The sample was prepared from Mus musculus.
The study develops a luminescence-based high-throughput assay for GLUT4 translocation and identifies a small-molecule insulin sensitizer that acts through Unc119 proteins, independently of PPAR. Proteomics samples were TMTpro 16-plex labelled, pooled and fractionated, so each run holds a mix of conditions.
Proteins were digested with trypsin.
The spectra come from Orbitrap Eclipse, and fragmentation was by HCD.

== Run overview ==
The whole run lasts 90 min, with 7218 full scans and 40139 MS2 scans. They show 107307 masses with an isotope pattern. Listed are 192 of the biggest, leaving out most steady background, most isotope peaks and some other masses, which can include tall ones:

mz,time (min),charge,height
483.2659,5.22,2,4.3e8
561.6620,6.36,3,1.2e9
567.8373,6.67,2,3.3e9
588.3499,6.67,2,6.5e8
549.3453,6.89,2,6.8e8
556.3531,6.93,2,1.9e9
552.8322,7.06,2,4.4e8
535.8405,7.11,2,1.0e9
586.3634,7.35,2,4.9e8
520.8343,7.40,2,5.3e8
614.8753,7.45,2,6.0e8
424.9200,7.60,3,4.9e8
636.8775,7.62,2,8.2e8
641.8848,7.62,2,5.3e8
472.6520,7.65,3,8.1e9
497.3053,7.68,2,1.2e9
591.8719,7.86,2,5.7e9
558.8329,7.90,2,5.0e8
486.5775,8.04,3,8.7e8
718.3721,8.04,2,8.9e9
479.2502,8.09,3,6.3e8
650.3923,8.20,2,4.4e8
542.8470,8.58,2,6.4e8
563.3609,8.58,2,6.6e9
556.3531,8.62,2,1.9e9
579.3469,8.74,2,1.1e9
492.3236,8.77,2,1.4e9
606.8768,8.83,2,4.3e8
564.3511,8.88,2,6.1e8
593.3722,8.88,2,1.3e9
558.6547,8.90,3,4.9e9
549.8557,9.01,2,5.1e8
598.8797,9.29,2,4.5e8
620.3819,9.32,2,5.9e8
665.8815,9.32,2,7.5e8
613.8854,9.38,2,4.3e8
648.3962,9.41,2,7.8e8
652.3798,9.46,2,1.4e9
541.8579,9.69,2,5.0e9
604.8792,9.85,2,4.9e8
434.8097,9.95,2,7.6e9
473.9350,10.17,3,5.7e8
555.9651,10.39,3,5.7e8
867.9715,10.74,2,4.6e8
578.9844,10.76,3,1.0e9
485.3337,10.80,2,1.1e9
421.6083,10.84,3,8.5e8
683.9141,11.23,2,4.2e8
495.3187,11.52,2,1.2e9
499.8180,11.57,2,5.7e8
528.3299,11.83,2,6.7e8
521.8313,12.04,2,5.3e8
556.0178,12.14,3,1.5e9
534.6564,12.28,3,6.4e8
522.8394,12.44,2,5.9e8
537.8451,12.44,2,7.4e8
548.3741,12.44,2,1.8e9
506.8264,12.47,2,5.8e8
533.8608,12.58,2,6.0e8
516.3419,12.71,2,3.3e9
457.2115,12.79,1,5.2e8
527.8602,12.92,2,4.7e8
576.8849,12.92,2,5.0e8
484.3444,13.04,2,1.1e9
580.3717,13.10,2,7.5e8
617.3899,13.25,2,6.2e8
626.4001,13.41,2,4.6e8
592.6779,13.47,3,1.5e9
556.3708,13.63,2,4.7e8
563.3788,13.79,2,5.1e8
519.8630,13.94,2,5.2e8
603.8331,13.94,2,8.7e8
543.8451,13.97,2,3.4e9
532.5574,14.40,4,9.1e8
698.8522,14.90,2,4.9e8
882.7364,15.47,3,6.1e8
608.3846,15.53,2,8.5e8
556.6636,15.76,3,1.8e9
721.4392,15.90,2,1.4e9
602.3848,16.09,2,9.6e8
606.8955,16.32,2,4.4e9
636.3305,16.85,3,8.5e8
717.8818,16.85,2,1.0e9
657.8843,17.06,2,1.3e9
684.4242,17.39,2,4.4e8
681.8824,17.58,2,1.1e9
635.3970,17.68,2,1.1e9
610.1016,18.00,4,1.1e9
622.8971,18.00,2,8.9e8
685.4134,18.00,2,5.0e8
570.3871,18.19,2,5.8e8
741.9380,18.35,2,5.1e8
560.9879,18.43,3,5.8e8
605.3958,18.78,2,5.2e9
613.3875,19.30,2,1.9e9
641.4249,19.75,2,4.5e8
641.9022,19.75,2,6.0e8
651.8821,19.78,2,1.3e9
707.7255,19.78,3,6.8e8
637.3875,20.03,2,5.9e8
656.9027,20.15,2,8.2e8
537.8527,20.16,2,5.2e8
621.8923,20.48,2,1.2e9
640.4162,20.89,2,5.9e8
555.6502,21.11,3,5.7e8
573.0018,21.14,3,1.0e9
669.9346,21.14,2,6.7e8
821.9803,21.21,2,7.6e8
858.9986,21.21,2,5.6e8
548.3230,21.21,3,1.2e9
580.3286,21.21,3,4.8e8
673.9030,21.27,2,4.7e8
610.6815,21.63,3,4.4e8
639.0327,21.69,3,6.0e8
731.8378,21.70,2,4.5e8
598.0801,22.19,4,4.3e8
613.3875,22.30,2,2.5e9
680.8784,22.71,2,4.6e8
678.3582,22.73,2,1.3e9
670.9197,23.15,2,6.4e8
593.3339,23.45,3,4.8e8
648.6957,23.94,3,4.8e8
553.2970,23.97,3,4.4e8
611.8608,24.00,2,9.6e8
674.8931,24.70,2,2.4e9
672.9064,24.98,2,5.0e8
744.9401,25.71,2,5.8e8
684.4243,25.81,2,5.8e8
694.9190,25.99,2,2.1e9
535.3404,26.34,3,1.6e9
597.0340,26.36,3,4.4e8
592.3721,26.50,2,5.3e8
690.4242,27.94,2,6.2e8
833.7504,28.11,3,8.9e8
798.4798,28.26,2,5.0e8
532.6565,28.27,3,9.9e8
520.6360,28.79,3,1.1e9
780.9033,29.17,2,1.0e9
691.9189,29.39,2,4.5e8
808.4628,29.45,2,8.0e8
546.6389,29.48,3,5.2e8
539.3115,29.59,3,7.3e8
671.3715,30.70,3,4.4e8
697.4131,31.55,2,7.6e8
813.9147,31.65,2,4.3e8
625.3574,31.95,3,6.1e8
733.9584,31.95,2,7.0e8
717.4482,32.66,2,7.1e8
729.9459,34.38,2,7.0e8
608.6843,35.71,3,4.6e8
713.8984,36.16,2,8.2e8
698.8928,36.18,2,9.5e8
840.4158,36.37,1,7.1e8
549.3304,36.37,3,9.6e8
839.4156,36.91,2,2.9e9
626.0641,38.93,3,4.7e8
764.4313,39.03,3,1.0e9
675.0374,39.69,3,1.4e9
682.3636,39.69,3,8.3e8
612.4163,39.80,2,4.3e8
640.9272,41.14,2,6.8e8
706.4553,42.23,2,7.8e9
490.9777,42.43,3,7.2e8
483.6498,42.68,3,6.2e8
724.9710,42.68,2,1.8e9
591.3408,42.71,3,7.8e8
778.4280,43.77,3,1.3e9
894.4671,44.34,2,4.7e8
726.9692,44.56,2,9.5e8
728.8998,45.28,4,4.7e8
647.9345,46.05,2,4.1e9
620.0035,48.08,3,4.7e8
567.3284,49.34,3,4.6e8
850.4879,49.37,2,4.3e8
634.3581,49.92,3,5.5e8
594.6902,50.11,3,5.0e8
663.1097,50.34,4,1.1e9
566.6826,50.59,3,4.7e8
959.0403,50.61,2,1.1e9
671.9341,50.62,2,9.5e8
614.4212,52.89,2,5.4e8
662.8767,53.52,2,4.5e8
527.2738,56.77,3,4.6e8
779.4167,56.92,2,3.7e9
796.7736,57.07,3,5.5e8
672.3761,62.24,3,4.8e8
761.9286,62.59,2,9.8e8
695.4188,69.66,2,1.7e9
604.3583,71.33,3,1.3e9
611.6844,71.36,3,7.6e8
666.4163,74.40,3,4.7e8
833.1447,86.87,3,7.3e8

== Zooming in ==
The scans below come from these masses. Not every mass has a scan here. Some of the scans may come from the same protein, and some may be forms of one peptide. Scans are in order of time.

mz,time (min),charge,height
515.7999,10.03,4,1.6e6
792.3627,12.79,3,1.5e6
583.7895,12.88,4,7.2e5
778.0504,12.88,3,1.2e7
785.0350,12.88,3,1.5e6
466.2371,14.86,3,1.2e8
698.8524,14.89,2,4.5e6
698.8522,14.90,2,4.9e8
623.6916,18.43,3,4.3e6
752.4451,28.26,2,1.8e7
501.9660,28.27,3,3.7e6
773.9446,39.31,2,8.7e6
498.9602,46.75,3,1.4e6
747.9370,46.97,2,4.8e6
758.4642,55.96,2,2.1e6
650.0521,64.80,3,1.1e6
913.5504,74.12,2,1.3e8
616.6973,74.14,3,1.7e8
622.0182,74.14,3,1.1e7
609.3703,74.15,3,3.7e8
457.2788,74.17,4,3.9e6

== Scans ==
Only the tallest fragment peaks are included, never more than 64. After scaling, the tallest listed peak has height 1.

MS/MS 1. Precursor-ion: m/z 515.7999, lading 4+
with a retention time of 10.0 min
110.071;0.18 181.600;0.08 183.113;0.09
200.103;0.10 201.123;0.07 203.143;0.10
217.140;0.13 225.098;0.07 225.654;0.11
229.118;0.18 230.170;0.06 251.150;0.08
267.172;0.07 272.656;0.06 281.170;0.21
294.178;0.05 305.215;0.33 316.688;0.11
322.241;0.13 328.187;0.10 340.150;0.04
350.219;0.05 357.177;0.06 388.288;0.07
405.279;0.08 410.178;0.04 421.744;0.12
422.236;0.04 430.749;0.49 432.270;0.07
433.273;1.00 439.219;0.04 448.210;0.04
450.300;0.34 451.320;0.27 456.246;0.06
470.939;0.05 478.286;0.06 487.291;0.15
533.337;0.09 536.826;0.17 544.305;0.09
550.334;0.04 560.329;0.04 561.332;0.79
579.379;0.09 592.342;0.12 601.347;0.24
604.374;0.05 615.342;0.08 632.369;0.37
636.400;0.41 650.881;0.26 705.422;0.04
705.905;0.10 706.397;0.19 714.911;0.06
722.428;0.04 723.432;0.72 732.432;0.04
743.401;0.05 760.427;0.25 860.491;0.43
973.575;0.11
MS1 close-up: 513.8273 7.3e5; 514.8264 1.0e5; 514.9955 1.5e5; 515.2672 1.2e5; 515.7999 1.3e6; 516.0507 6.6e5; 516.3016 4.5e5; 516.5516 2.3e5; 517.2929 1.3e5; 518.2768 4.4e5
Fragment matches:
110.071	imm H
200.103	int(QA)
201.123	int(VE-CO)
225.098	int(HS)
229.118	int(VE)
251.150	int(IH)
305.215	intact tag
328.187	int(VEV)
350.219	int(VIH)
357.177	int(QVE)
405.279	a1+
410.178	int(HSGQ)
421.744	y5-H2O++
422.236	y5-NH3++
430.749	y5++
433.273	b1+
451.320	y1+
456.246	int(QVEV)
478.286	y6-H2O++
487.291	y6++
533.337	a2+
536.826	y7++
544.305	b2-NH3+
561.332	b2+
579.379	y2+
592.342	y8-H2O++
601.347	y8++
604.374	a3+
615.342	b3-NH3+
632.369	b3+
636.400	y3+
650.881	y9++
705.422	y4-H2O+
705.905	y10-H2O++
714.911	y10++
723.432	y4+
732.432	a4+
743.401	b4-NH3+
760.427	b4+
860.491	y5+
973.575	y6+
Ranking:
  (+304.21)-QQAQVEVIHSGQK(+304.21) 99%

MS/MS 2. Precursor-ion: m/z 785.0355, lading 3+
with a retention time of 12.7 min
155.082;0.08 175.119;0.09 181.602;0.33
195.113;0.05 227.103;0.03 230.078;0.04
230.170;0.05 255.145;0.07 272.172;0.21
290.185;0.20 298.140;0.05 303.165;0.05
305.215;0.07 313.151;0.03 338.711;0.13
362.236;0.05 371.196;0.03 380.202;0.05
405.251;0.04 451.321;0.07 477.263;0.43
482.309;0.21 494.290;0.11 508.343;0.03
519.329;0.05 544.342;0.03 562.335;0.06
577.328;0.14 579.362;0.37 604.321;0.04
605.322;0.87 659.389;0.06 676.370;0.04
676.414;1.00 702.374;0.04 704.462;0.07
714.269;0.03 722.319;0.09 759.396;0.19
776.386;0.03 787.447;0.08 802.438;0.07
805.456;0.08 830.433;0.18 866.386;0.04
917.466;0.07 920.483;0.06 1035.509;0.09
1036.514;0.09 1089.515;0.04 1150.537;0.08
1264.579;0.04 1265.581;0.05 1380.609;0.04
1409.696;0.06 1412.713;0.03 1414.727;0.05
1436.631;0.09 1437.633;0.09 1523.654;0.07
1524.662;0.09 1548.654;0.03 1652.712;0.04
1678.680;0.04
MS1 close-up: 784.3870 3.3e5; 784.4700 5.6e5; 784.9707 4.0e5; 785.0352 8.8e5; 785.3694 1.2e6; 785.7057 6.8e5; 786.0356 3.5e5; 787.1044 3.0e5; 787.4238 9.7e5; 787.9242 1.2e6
Fragment matches:
155.082	int(PG)
175.119	y1+
195.113	int(PP)
227.103	int(EP)
230.078	int(DN)
255.145	y2-NH3+
272.172	y2+
290.185	y5++
305.215	intact tag
313.151	int(PGAS)
338.711	y6++
362.236	b1+
405.251	int(PPPL)
477.263	b2+
482.309	y4+
562.335	y5-NH3+
577.328	a3+
579.362	y5+
605.322	b3+
659.389	y6-NH3+
676.414	y6+
702.374	b4+
759.396	b5+
787.447	y7-H2O+
802.438	a6+
805.456	y7+
830.433	b6+
917.466	b7+
920.483	y8+
1035.509	y9+
1036.514	y9+ M+1
1089.515	b9+
1150.537	y10+
1264.579	y11+
1265.581	y11+ M+1
1436.631	y13+
1437.633	y13+ M+1
1523.654	y14+
1524.662	y14+ M+1
Ranking:
  (+304.21)-GDQPGASGDNDDDEPPPLPR 99%

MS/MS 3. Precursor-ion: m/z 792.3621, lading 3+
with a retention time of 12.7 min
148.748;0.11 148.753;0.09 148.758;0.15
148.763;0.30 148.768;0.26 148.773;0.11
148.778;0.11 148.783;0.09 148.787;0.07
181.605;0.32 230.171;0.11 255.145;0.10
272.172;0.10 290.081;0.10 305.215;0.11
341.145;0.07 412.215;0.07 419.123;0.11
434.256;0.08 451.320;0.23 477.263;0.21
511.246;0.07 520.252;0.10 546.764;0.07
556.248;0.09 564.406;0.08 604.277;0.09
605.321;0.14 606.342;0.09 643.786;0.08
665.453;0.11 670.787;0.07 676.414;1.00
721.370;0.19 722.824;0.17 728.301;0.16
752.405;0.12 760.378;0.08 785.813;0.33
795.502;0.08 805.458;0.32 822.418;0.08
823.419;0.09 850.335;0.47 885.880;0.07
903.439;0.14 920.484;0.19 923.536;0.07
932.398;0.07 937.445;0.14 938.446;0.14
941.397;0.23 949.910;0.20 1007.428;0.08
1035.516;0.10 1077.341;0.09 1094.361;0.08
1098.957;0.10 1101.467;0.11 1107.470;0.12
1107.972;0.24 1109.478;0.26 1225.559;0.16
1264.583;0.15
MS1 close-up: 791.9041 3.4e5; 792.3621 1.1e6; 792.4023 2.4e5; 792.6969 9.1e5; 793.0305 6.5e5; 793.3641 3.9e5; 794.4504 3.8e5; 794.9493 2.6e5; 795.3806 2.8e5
Compared with scan 2, this peptide measures about 21.98 Da heavier. The peaks in common include scan 2's b2+, b3+, y2+, y6+, y7+, y8+, y9+ and y11+.
Fragment matches:
255.145	y2-NH3+
272.172	y2+
305.215	intact tag
341.145	int(DQP)
477.263	b2+
605.321	b3+
676.414	y6+
805.458	y7+
885.880	y17++
920.484	y8+
941.397	y18-NH3++
949.910	y18++
1007.428	y19++
1035.516	y9+
1264.583	y11+
Ranking:
  (+304.21)-GDQPGASGDNDDDEPPPLPR, carrying a sodium ion in place of a proton (+21.982 Da) at an undetermined site 90%

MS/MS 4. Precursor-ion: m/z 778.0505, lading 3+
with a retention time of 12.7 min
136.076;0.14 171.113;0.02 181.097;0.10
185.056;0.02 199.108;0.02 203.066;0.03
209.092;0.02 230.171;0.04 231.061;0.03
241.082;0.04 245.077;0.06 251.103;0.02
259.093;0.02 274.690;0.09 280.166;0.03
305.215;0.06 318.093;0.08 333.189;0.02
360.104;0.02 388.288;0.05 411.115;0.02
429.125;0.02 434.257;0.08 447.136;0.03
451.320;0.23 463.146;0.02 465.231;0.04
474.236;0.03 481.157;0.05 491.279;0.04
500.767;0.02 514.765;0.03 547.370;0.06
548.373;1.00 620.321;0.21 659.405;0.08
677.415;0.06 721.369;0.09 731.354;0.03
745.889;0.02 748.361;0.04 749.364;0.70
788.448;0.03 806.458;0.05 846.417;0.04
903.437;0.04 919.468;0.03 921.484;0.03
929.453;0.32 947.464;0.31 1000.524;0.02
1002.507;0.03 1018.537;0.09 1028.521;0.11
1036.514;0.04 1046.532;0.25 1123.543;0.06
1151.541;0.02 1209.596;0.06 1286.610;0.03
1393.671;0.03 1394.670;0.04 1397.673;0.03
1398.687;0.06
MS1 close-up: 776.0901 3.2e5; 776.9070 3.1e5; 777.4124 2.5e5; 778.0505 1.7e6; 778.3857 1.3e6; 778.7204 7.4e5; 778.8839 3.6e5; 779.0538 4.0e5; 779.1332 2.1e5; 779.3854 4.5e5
Fragment matches:
136.076	imm Y
171.113	int(PT-CO)
181.097	int(PT-H2O)
185.056	int(SD-H2O)
199.108	int(PT)
203.066	int(SD)
231.061	int(DD)
241.082	int(EE-H2O)
245.077	int(DE)
251.103	int(YS)
259.093	int(EE)
274.690	y2++
305.215	intact tag
318.093	int(SDD)
360.104	int(DDE)
434.257	b1+
447.136	int(SDDE)
451.320	y1+
481.157	int(YSDD)
491.279	b2+
548.373	y2+
620.321	b3+
659.405	y3-H2O+
677.415	y3+
721.369	a4+
731.354	b4-H2O+
749.364	b4+
788.448	y4-H2O+
806.458	y4+
846.417	b5+
919.468	a6+
921.484	y5+
929.453	b6-H2O+
947.464	b6+
1018.537	a7+
1028.521	b7-H2O+
1036.514	y6+
1046.532	b7+
1123.543	y7+
1209.596	b8+
1286.610	y8+
Ranking:
  (+304.21)-EGEEPTVYSDDEEPK(+304.21) 99%

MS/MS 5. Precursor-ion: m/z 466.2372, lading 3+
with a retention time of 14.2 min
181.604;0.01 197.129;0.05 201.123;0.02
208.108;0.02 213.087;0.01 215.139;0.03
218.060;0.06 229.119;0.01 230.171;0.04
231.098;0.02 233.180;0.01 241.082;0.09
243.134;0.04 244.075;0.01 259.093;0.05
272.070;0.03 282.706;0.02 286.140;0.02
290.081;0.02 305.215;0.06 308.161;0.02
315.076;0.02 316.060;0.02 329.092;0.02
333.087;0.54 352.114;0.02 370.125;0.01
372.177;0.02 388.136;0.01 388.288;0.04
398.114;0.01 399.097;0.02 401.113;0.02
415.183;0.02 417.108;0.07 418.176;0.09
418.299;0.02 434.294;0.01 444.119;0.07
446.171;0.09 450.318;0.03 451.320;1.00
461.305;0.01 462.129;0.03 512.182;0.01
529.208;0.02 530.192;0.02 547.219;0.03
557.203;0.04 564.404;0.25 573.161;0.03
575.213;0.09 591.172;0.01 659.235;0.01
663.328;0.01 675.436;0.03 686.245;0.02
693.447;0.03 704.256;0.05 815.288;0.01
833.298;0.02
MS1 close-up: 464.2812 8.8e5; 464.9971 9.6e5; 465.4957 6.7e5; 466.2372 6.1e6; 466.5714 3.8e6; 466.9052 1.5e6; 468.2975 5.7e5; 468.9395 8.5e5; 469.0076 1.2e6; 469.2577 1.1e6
Fragment matches:
201.123	int(DL-CO)
215.139	int(LE-CO)
218.060	b2+
229.119	int(DL)
231.098	int(EE-CO)
241.082	int(EE-H2O)
243.134	int(LE)
259.093	int(EE)
282.706	y2++
286.140	int(GDL)
305.215	intact tag
315.076	b3-H2O+
333.087	b3+
370.125	int(EEE-H2O)
372.177	int(LEE)
388.136	int(EEE)
415.183	int(GDLE)
418.176	a4+
434.294	y1-NH3+
446.171	b4+
451.320	y1+
547.219	a5+
557.203	b5-H2O+
564.404	y2+
575.213	b5+
675.436	y3-H2O+
686.245	b6-H2O+
693.447	y3+
704.256	b6+
815.288	b7-H2O+
833.298	b7+
Ranking:
  C(+57.02)GDLEEELK(+304.21) 99%

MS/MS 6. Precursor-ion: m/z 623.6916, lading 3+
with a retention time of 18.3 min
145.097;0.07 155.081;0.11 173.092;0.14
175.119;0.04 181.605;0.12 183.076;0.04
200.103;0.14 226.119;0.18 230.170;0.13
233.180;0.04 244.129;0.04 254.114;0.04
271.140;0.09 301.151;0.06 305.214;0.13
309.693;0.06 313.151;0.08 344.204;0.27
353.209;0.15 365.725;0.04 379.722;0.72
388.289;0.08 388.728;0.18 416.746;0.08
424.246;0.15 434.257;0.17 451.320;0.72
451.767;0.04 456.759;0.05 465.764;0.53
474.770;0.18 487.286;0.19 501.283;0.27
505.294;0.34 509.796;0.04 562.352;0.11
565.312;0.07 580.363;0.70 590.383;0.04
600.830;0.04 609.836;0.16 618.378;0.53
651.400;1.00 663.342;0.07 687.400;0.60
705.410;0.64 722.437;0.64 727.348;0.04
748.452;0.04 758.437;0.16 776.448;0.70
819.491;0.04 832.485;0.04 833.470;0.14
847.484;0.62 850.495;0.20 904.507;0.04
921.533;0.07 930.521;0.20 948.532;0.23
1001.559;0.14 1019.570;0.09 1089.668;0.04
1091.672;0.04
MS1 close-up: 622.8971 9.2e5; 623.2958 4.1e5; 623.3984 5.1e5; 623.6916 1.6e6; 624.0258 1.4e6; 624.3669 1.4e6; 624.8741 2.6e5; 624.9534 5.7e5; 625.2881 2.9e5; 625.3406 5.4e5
Fragment matches:
145.097	int(AT-CO)
155.081	int(AT-H2O)
173.092	int(AT)
200.103	int(AQ)
226.119	int(AAT-H2O)
244.129	int(AAT)
271.140	int(AQA)
301.151	int(TAQ)
305.214	intact tag
353.209	y4-NH3++
416.746	y5-H2O++
434.257	b1+
451.320	y1+
487.286	b2-H2O+
505.294	b2+
562.352	y2-H2O+
580.363	y2+
590.383	a3+
618.378	b3+
651.400	y3+
687.400	b4-H2O+
705.410	b4+
722.437	y4+
748.452	a5+
758.437	b5-H2O+
776.448	b5+
819.491	a6+
832.485	y5-H2O+
833.470	y5-NH3+
847.484	b6+
850.495	y5+
904.507	y6-NH3+
921.533	y6+
930.521	b7-H2O+
948.532	b7+
1001.559	b8-H2O+
1019.570	b8+
Ranking:
  (+304.21)-EALSAATAQAAEK(+304.21) 99%

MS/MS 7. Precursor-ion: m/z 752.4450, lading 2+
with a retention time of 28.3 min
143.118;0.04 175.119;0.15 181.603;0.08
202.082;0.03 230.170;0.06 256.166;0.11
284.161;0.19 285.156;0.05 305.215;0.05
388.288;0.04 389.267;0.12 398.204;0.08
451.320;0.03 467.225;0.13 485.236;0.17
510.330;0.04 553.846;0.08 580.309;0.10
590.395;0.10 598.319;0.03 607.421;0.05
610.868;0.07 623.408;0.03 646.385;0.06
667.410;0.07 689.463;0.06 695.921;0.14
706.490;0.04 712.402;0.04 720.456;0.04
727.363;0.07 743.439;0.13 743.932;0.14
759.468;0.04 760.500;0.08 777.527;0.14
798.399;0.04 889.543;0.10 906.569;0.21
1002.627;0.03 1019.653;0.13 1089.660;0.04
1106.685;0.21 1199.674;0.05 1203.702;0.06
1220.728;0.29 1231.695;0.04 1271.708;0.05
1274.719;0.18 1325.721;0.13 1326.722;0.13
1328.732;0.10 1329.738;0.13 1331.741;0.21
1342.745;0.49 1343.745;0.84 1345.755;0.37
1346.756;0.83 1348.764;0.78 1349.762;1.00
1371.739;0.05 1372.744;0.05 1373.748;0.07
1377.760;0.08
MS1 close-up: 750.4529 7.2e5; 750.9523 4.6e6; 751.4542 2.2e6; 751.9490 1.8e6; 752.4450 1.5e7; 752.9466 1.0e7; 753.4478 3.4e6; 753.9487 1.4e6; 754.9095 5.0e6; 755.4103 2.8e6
Fragment matches:
175.119	y1+
256.166	a3+
284.161	b3+
285.156	int(GLN)
305.215	intact tag
398.204	b4+
467.225	b5-H2O+
485.236	b5+
510.330	y6++
553.846	y7++
580.309	b6-H2O+
590.395	y2-NH3+
598.319	b6+
607.421	y2+
610.868	y8++
667.410	y9++
689.463	y3-NH3+
695.921	y10++
706.490	y3+
727.363	b7+
743.439	prec-H2O++
743.932	prec-NH3++
760.500	y4-NH3+
777.527	y4+
798.399	b8+
889.543	y5-NH3+
906.569	y5+
1002.627	y6-NH3+
1019.653	y6+
1089.660	y7-NH3+
1106.685	y7+
1203.702	y8-NH3+
1220.728	y8+
Ranking:
  (+42.01)-AGLNSLEAVK(+304.21)R 99%

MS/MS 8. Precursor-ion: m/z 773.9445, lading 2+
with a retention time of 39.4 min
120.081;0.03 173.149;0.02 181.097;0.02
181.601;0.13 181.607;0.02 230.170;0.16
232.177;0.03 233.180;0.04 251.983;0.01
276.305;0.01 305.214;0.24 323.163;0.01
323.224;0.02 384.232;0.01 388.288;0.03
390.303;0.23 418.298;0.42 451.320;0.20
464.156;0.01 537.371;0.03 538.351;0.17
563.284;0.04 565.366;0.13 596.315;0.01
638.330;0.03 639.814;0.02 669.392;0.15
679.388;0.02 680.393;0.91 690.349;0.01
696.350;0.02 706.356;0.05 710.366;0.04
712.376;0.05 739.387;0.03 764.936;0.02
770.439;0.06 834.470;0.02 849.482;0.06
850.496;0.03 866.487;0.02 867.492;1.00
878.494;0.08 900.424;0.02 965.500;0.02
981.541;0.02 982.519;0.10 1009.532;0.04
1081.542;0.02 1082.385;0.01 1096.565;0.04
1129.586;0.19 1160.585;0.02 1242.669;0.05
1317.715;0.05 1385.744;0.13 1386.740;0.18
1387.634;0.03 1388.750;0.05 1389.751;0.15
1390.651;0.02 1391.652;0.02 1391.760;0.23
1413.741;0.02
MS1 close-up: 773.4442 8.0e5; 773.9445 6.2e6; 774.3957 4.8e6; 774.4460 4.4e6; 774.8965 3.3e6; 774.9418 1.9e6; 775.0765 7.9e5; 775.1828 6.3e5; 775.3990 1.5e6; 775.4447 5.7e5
Fragment matches:
120.081	imm F
305.214	intact tag
390.303	a1+
418.298	b1+
451.320	y1+
537.371	a2+
538.351	y2+
565.366	b2+
669.392	y3+
680.393	b3+
764.936	prec-H2O++
770.439	y4+
849.482	y5-H2O+
850.496	a5+
867.492	y5+
878.494	b5+
965.500	y6-NH3+
981.541	a6+
982.519	y6+
1009.532	b6+
1096.565	b7+
1129.586	y7+
Ranking:
  (+304.21)-IFDPTMSK(+304.21) 99%

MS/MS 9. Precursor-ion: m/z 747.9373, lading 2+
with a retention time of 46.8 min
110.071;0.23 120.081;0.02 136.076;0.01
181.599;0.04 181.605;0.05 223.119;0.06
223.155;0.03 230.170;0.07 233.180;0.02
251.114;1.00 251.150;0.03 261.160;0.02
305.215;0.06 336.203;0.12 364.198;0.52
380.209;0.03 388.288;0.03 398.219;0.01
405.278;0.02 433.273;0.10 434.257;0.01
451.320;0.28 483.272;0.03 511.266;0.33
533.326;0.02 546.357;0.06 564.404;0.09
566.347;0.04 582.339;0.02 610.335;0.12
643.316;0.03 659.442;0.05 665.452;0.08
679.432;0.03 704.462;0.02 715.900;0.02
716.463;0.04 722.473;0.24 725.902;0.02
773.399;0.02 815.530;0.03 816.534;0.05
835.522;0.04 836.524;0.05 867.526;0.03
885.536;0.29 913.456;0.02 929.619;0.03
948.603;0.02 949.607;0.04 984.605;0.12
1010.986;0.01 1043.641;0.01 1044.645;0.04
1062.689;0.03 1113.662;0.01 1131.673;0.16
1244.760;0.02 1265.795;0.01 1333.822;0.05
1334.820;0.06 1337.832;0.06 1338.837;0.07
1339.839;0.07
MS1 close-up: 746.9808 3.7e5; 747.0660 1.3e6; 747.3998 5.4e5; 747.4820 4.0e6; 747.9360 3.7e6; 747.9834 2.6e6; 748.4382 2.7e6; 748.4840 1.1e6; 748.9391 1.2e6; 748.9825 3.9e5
Fragment matches:
110.071	imm H
120.081	imm F
136.076	imm Y
223.119	a2+
223.155	int(HI-CO)
251.114	b2+
251.150	int(HI)
261.160	int(IF)
305.215	intact tag
336.203	a3+
364.198	b3+
398.219	int(HIF)
451.320	y1+
483.272	a4+
511.266	b4+
564.404	y2+
582.339	a5+
610.335	b5+
665.452	y3+
704.462	y4-H2O+
722.473	y4+
773.399	b6+
867.526	y5-H2O+
885.536	y5+
913.456	b8-H2O+
984.605	y6+
1113.662	y7-H2O+
1131.673	y7+
1244.760	y8+
Ranking:
  (+42.01)-AHIFVYGTLK(+304.21) 99%

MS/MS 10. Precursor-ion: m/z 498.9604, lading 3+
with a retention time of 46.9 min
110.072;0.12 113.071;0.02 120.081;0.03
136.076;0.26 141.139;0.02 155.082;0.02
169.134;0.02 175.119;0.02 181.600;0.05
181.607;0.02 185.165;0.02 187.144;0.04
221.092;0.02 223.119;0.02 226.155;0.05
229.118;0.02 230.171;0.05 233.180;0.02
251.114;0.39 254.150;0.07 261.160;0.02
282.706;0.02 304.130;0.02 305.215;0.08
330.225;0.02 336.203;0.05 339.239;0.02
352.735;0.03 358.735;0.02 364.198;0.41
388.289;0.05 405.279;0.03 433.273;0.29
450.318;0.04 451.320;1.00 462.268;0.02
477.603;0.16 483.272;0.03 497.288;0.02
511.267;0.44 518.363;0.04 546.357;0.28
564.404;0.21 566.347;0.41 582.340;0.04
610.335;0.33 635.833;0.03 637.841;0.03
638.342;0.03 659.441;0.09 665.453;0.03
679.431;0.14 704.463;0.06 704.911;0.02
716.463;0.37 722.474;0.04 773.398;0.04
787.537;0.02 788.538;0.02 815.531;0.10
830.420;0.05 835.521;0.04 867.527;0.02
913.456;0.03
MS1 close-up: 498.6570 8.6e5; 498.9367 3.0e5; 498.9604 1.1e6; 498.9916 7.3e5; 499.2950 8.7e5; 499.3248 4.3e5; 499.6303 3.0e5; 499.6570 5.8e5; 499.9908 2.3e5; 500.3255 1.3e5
Same neutral mass as scan 9, in a different charge state and at about the same time. Shared peaks include that scan's b3+, b4+, b5+, b6+, y1+, y2+, y3+ and y4+.
Fragment matches:
110.072	imm H
120.081	imm F
136.076	imm Y
221.092	int(YG)
223.119	a2+
251.114	b2+
261.160	int(IF)
282.706	y2++
305.215	intact tag
336.203	a3+
352.735	y4-H2O++
364.198	b3+
451.320	y1+
483.272	a4+
497.288	int(HIFV)
511.267	b4+
564.404	y2+
582.340	a5+
610.335	b5+
665.453	y3+
704.463	y4-H2O+
722.474	y4+
773.398	b6+
830.420	b7+
867.527	y5-H2O+
913.456	b8-H2O+
Ranking:
  (+42.01)-AHIFVYGTLK(+304.21) 99%
Apparently also in the isolation window: (+304.21)-QILGVIDK(+304.21), charge 3, m/z 498.66; its peaks: b2+ 546.357, y2+ 566.347, b3+ 659.441, y3+ 679.431, b4+ 716.463, b5+ 815.531, y5+ 835.521

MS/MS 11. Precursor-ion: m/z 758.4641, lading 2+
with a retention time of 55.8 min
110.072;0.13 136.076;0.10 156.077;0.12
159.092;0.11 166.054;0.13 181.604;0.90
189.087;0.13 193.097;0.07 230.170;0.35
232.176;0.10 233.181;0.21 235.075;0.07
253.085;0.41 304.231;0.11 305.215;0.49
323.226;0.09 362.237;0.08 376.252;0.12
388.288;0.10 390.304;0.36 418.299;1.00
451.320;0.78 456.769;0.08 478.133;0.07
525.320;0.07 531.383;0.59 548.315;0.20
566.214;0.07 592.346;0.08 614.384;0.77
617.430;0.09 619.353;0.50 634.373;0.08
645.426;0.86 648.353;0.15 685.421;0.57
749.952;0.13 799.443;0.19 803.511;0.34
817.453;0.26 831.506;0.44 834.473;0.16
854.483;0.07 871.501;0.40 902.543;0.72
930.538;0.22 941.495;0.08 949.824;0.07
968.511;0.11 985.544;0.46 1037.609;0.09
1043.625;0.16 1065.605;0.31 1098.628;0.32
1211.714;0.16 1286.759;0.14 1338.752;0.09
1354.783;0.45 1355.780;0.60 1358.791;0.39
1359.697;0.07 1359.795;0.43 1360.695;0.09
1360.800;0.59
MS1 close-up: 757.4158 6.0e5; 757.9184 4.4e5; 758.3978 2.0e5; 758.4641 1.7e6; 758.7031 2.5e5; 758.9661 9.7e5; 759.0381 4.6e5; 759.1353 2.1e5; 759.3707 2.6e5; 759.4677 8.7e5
Fragment matches:
136.076	imm Y
159.092	imm W
305.215	intact tag
390.304	a1+
418.299	b1+
451.320	y1+
531.383	b2+
614.384	y2+
617.430	a3+
645.426	b3+
685.421	y3+
749.952	prec-NH3++
803.511	a4+
831.506	b4+
871.501	y4+
902.543	b5+
968.511	y5-NH3+
985.544	y5+
1037.609	a6+
1065.605	b6+
1098.628	y6+
Ranking:
  (+304.21)-LLNWAYK(+304.21) 99%

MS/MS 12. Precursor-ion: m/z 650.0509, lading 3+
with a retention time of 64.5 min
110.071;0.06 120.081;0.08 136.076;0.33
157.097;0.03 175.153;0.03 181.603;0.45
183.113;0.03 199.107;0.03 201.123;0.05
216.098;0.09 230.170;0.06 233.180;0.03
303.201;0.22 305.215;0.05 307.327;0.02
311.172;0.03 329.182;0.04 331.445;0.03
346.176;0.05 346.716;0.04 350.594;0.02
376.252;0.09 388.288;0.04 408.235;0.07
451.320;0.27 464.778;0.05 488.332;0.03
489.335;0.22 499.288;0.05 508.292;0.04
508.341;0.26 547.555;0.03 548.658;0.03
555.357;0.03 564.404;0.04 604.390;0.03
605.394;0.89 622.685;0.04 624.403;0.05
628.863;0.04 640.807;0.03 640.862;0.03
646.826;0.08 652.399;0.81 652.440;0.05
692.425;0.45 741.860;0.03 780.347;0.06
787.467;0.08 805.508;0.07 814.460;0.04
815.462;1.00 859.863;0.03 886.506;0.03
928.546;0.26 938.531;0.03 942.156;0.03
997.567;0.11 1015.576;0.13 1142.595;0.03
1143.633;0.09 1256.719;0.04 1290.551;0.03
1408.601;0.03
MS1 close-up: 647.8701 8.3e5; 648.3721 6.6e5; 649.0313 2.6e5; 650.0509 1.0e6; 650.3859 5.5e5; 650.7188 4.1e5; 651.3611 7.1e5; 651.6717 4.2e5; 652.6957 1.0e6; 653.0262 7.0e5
Fragment matches:
136.076	imm Y
183.113	int(LS-H2O)
201.123	int(LS)
216.098	int(SQ)
303.201	y3++
305.215	intact tag
311.172	int(LSQ-H2O)
329.182	int(LSQ)
346.716	y4++
376.252	b1+
451.320	y1+
489.335	b2+
508.341	y2+
605.394	y3+
624.403	a3+
652.399	b3+
692.425	y4+
787.467	a4+
805.508	y5+
815.462	b4+
928.546	b5+
997.567	b6-H2O+
1015.576	b6+
1143.633	b7+
1256.719	b8+
Ranking:
  (+304.21)-ALYYLSQLSPGK(+304.21) 99%

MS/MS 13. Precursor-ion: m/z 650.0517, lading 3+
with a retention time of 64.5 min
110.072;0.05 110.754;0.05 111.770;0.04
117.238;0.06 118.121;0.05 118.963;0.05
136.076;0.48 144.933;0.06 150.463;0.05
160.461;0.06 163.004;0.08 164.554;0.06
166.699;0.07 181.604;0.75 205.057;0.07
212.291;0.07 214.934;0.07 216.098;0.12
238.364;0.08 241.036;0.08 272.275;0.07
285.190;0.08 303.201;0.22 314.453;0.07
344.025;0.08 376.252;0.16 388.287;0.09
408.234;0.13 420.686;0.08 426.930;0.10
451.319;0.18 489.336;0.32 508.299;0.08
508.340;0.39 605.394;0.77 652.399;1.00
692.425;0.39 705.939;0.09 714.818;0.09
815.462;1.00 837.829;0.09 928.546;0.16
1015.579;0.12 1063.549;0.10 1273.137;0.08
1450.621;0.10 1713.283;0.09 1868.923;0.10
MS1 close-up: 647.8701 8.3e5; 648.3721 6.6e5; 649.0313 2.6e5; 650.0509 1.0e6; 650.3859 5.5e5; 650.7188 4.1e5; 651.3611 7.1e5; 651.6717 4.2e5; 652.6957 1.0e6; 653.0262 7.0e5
The same precursor as scan 12 and at about the same time. The peaks in common include scan 12's b4+, b5+, b6+, y1+, y2+, y3+, y3++ and y4+.
Fragment matches:
136.076	imm Y
216.098	int(SQ)
303.201	y3++
376.252	b1+
451.319	y1+
489.336	b2+
508.340	y2+
605.394	y3+
652.399	b3+
692.425	y4+
815.462	b4+
928.546	b5+
1015.579	b6+
Ranking:
  (+304.21)-ALYYLSQLSPGK(+304.21) 99%

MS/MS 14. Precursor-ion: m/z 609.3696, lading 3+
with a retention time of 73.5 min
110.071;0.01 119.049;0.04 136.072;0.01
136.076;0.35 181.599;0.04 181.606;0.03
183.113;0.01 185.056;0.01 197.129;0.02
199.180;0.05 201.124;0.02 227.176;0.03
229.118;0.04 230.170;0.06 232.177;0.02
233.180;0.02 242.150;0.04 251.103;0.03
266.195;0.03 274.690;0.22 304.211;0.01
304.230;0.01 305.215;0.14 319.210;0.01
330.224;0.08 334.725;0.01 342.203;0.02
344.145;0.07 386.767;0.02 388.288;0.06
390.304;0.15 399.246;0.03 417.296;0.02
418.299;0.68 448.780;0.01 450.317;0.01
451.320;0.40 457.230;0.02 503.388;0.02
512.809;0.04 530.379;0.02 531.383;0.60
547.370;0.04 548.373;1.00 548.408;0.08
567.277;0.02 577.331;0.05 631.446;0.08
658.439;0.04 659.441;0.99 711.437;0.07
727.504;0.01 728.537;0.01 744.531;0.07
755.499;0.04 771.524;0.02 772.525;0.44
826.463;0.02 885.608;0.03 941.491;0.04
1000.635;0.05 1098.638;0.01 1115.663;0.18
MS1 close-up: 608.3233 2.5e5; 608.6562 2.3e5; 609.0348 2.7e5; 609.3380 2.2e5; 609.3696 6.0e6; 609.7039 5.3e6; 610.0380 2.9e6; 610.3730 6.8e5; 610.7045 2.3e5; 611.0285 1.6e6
Fragment matches:
136.076	imm Y
199.180	int(LL-CO)
201.124	int(LD-CO)
227.176	int(LL)
229.118	int(LD)
242.150	int(IQ)
274.690	y2++
305.215	intact tag
342.203	int(LLD)
344.145	int(LDD)
390.304	a1+
418.299	b1+
451.320	y1+
457.230	int(LLDD)
503.388	a2+
531.383	b2+
548.373	y2+
631.446	a3+
659.441	b3+
711.437	y3+
744.531	a4+
755.499	b4-NH3+
772.525	b4+
826.463	y4+
885.608	b5+
941.491	y5+
1000.635	b6+
1098.638	b7-NH3+
1115.663	b7+
Ranking:
  (+304.21)-IIQLLDDYPK(+304.21) 99%

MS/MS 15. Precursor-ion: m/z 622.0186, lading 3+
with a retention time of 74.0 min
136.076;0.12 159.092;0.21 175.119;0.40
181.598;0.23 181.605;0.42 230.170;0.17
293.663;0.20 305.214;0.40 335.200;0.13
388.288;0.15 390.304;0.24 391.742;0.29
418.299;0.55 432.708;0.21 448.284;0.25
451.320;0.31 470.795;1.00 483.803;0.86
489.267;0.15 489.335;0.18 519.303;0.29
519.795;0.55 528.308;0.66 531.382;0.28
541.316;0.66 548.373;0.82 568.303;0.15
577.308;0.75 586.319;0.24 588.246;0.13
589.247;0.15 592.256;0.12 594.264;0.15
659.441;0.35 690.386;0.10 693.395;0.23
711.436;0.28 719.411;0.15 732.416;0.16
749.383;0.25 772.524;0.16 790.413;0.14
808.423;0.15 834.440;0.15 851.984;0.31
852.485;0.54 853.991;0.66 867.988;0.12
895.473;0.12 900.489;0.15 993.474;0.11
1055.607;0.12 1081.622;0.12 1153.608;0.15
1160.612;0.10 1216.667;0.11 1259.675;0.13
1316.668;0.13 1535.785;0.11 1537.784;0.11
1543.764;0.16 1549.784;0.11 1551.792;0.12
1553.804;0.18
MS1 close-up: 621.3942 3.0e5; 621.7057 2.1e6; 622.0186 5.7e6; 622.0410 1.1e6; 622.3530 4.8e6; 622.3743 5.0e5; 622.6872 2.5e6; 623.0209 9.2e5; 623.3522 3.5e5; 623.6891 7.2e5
Relative to scan 14, this peptide measures about 37.95 Da heavier. Shared peaks include that scan's b1+, b2+, b3+, b4+, y1+, y2+ and y3+. Shifted by that mass: scan 14's b7+ to 1153.608.
Fragment matches:
136.076	imm Y
305.214	intact tag
390.304	a1+
418.299	b1+
432.708	y4++
451.320	y1+
531.382	b2+
548.373	y2+
659.441	b3+
711.436	y3+
772.524	b4+
1153.608	b7+
1316.668	b8+
Ranking:
  (+304.21)-IIQLLDDYPK(+304.21) plus a calcium ion in place of two protons (+37.947 Da), site not determined 90%

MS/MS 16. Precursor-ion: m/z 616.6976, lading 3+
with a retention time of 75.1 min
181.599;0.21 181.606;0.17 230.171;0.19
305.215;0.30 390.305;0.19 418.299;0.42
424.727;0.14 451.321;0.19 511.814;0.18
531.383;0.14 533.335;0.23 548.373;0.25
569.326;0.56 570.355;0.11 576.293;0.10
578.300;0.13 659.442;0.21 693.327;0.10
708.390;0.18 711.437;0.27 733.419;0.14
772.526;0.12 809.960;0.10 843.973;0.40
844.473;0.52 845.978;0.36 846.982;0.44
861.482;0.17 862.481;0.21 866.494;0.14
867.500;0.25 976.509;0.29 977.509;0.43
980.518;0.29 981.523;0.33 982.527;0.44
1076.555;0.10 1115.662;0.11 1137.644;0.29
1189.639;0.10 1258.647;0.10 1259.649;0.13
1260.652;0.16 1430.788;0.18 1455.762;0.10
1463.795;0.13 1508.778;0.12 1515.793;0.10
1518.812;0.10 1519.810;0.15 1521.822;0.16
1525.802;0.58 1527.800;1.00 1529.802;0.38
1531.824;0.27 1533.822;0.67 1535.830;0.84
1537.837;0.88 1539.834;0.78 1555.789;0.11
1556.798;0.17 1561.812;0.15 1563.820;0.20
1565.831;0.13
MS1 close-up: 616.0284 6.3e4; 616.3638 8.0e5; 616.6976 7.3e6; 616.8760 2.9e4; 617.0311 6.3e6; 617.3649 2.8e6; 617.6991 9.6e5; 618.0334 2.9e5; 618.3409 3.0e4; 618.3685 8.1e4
Compared with scan 14, this peptide measures about 21.98 Da heavier. Shared peaks include scan 14's b1+, b2+, b3+, b4+, y1+, y2+ and y3+. Moved by the same mass: that scan's b7+ to 1137.644.
Fragment matches:
305.215	intact tag
390.305	a1+
418.299	b1+
424.727	y4++
451.321	y1+
531.383	b2+
548.373	y2+
659.442	b3+
711.437	y3+
772.526	b4+
1076.555	y6+
1137.644	b7+
1189.639	y7+
1430.788	y9+
Ranking:
  (+304.21)-IIQLLDDYPK(+304.21) and a sodium ion in place of a proton (+21.982 Da), position not fixed by the fragments 90%

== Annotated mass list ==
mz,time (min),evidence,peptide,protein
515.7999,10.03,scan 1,(+304.21)-QQAQVEVIHSGQK(+304.21),Vps13c
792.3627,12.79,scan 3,"(+304.21)-GDQPGASGDNDDDEPPPLPR plus a sodium ion in place of a proton (+21.982 Da), site not determined",Pgrmc1
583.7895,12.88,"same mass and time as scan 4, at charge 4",(+304.21)-EGEEPTVYSDDEEPK(+304.21),Pgrmc1
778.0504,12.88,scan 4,(+304.21)-EGEEPTVYSDDEEPK(+304.21),Pgrmc1
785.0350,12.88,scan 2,(+304.21)-GDQPGASGDNDDDEPPPLPR,Pgrmc1
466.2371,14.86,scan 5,C(+57.02)GDLEEELK(+304.21),Tpm4 (or a close relative)
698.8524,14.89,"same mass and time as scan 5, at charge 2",C(+57.02)GDLEEELK(+304.21),Tpm4 (or a close relative)
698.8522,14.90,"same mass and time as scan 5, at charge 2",C(+57.02)GDLEEELK(+304.21),Tpm4 (or a close relative)
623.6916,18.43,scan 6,(+304.21)-EALSAATAQAAEK(+304.21),Vps13c
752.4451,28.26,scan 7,(+42.01)-AGLNSLEAVK(+304.21)R,Tpm4
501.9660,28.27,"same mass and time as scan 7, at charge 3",(+42.01)-AGLNSLEAVK(+304.21)R,Tpm4
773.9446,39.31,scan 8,(+304.21)-IFDPTMSK(+304.21),Eif2s2
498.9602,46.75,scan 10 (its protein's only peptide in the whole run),(+42.01)-AHIFVYGTLK(+304.21),Ggact (rests on one peptide)
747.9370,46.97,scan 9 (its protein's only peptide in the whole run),(+42.01)-AHIFVYGTLK(+304.21),Ggact (rests on one peptide)
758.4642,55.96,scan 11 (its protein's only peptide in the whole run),(+304.21)-LLNWAYK(+304.21),Steap1 (rests on one peptide)
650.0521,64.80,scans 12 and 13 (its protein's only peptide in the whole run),(+304.21)-ALYYLSQLSPGK(+304.21),Cryzl1 (rests on one peptide)
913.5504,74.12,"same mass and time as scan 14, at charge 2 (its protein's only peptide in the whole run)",(+304.21)-IIQLLDDYPK(+304.21),Rplp0 (rests on one peptide)
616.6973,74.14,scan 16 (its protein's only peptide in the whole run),(+304.21)-IIQLLDDYPK(+304.21) with a sodium ion in place of a proton (+21.982 Da); the site is not settled,Rplp0 (rests on one peptide)
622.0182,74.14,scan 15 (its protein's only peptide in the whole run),(+304.21)-IIQLLDDYPK(+304.21) + a calcium ion in place of two protons (+37.947 Da) (site open),Rplp0 (rests on one peptide)
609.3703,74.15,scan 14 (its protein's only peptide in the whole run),(+304.21)-IIQLLDDYPK(+304.21),Rplp0 (rests on one peptide)
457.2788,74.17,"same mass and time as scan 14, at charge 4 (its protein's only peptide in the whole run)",(+304.21)-IIQLLDDYPK(+304.21),Rplp0 (rests on one peptide)

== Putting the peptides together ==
- Scans 1 and 6: 2 peptides of Intermembrane lipid transfer protein VPS13C (Vps13c, Q8BX70). These scans cover residues 446-458 and 1210-1222 of its 3748 residues.
- Scans 2, 3 and 4: 2 peptides of Membrane-associated progesterone receptor component 1 (Pgrmc1, O55022). These scans cover residues 48-67 and 173-187 of its 195 residues.
- Scans 5 and 7: 2 peptides of Tropomyosin alpha-4 chain (Tpm4, Q6IRU2). These scans cover residues 2-12 and 154-162 of its 248 residues. 1 of the peptides could also come from a close relative.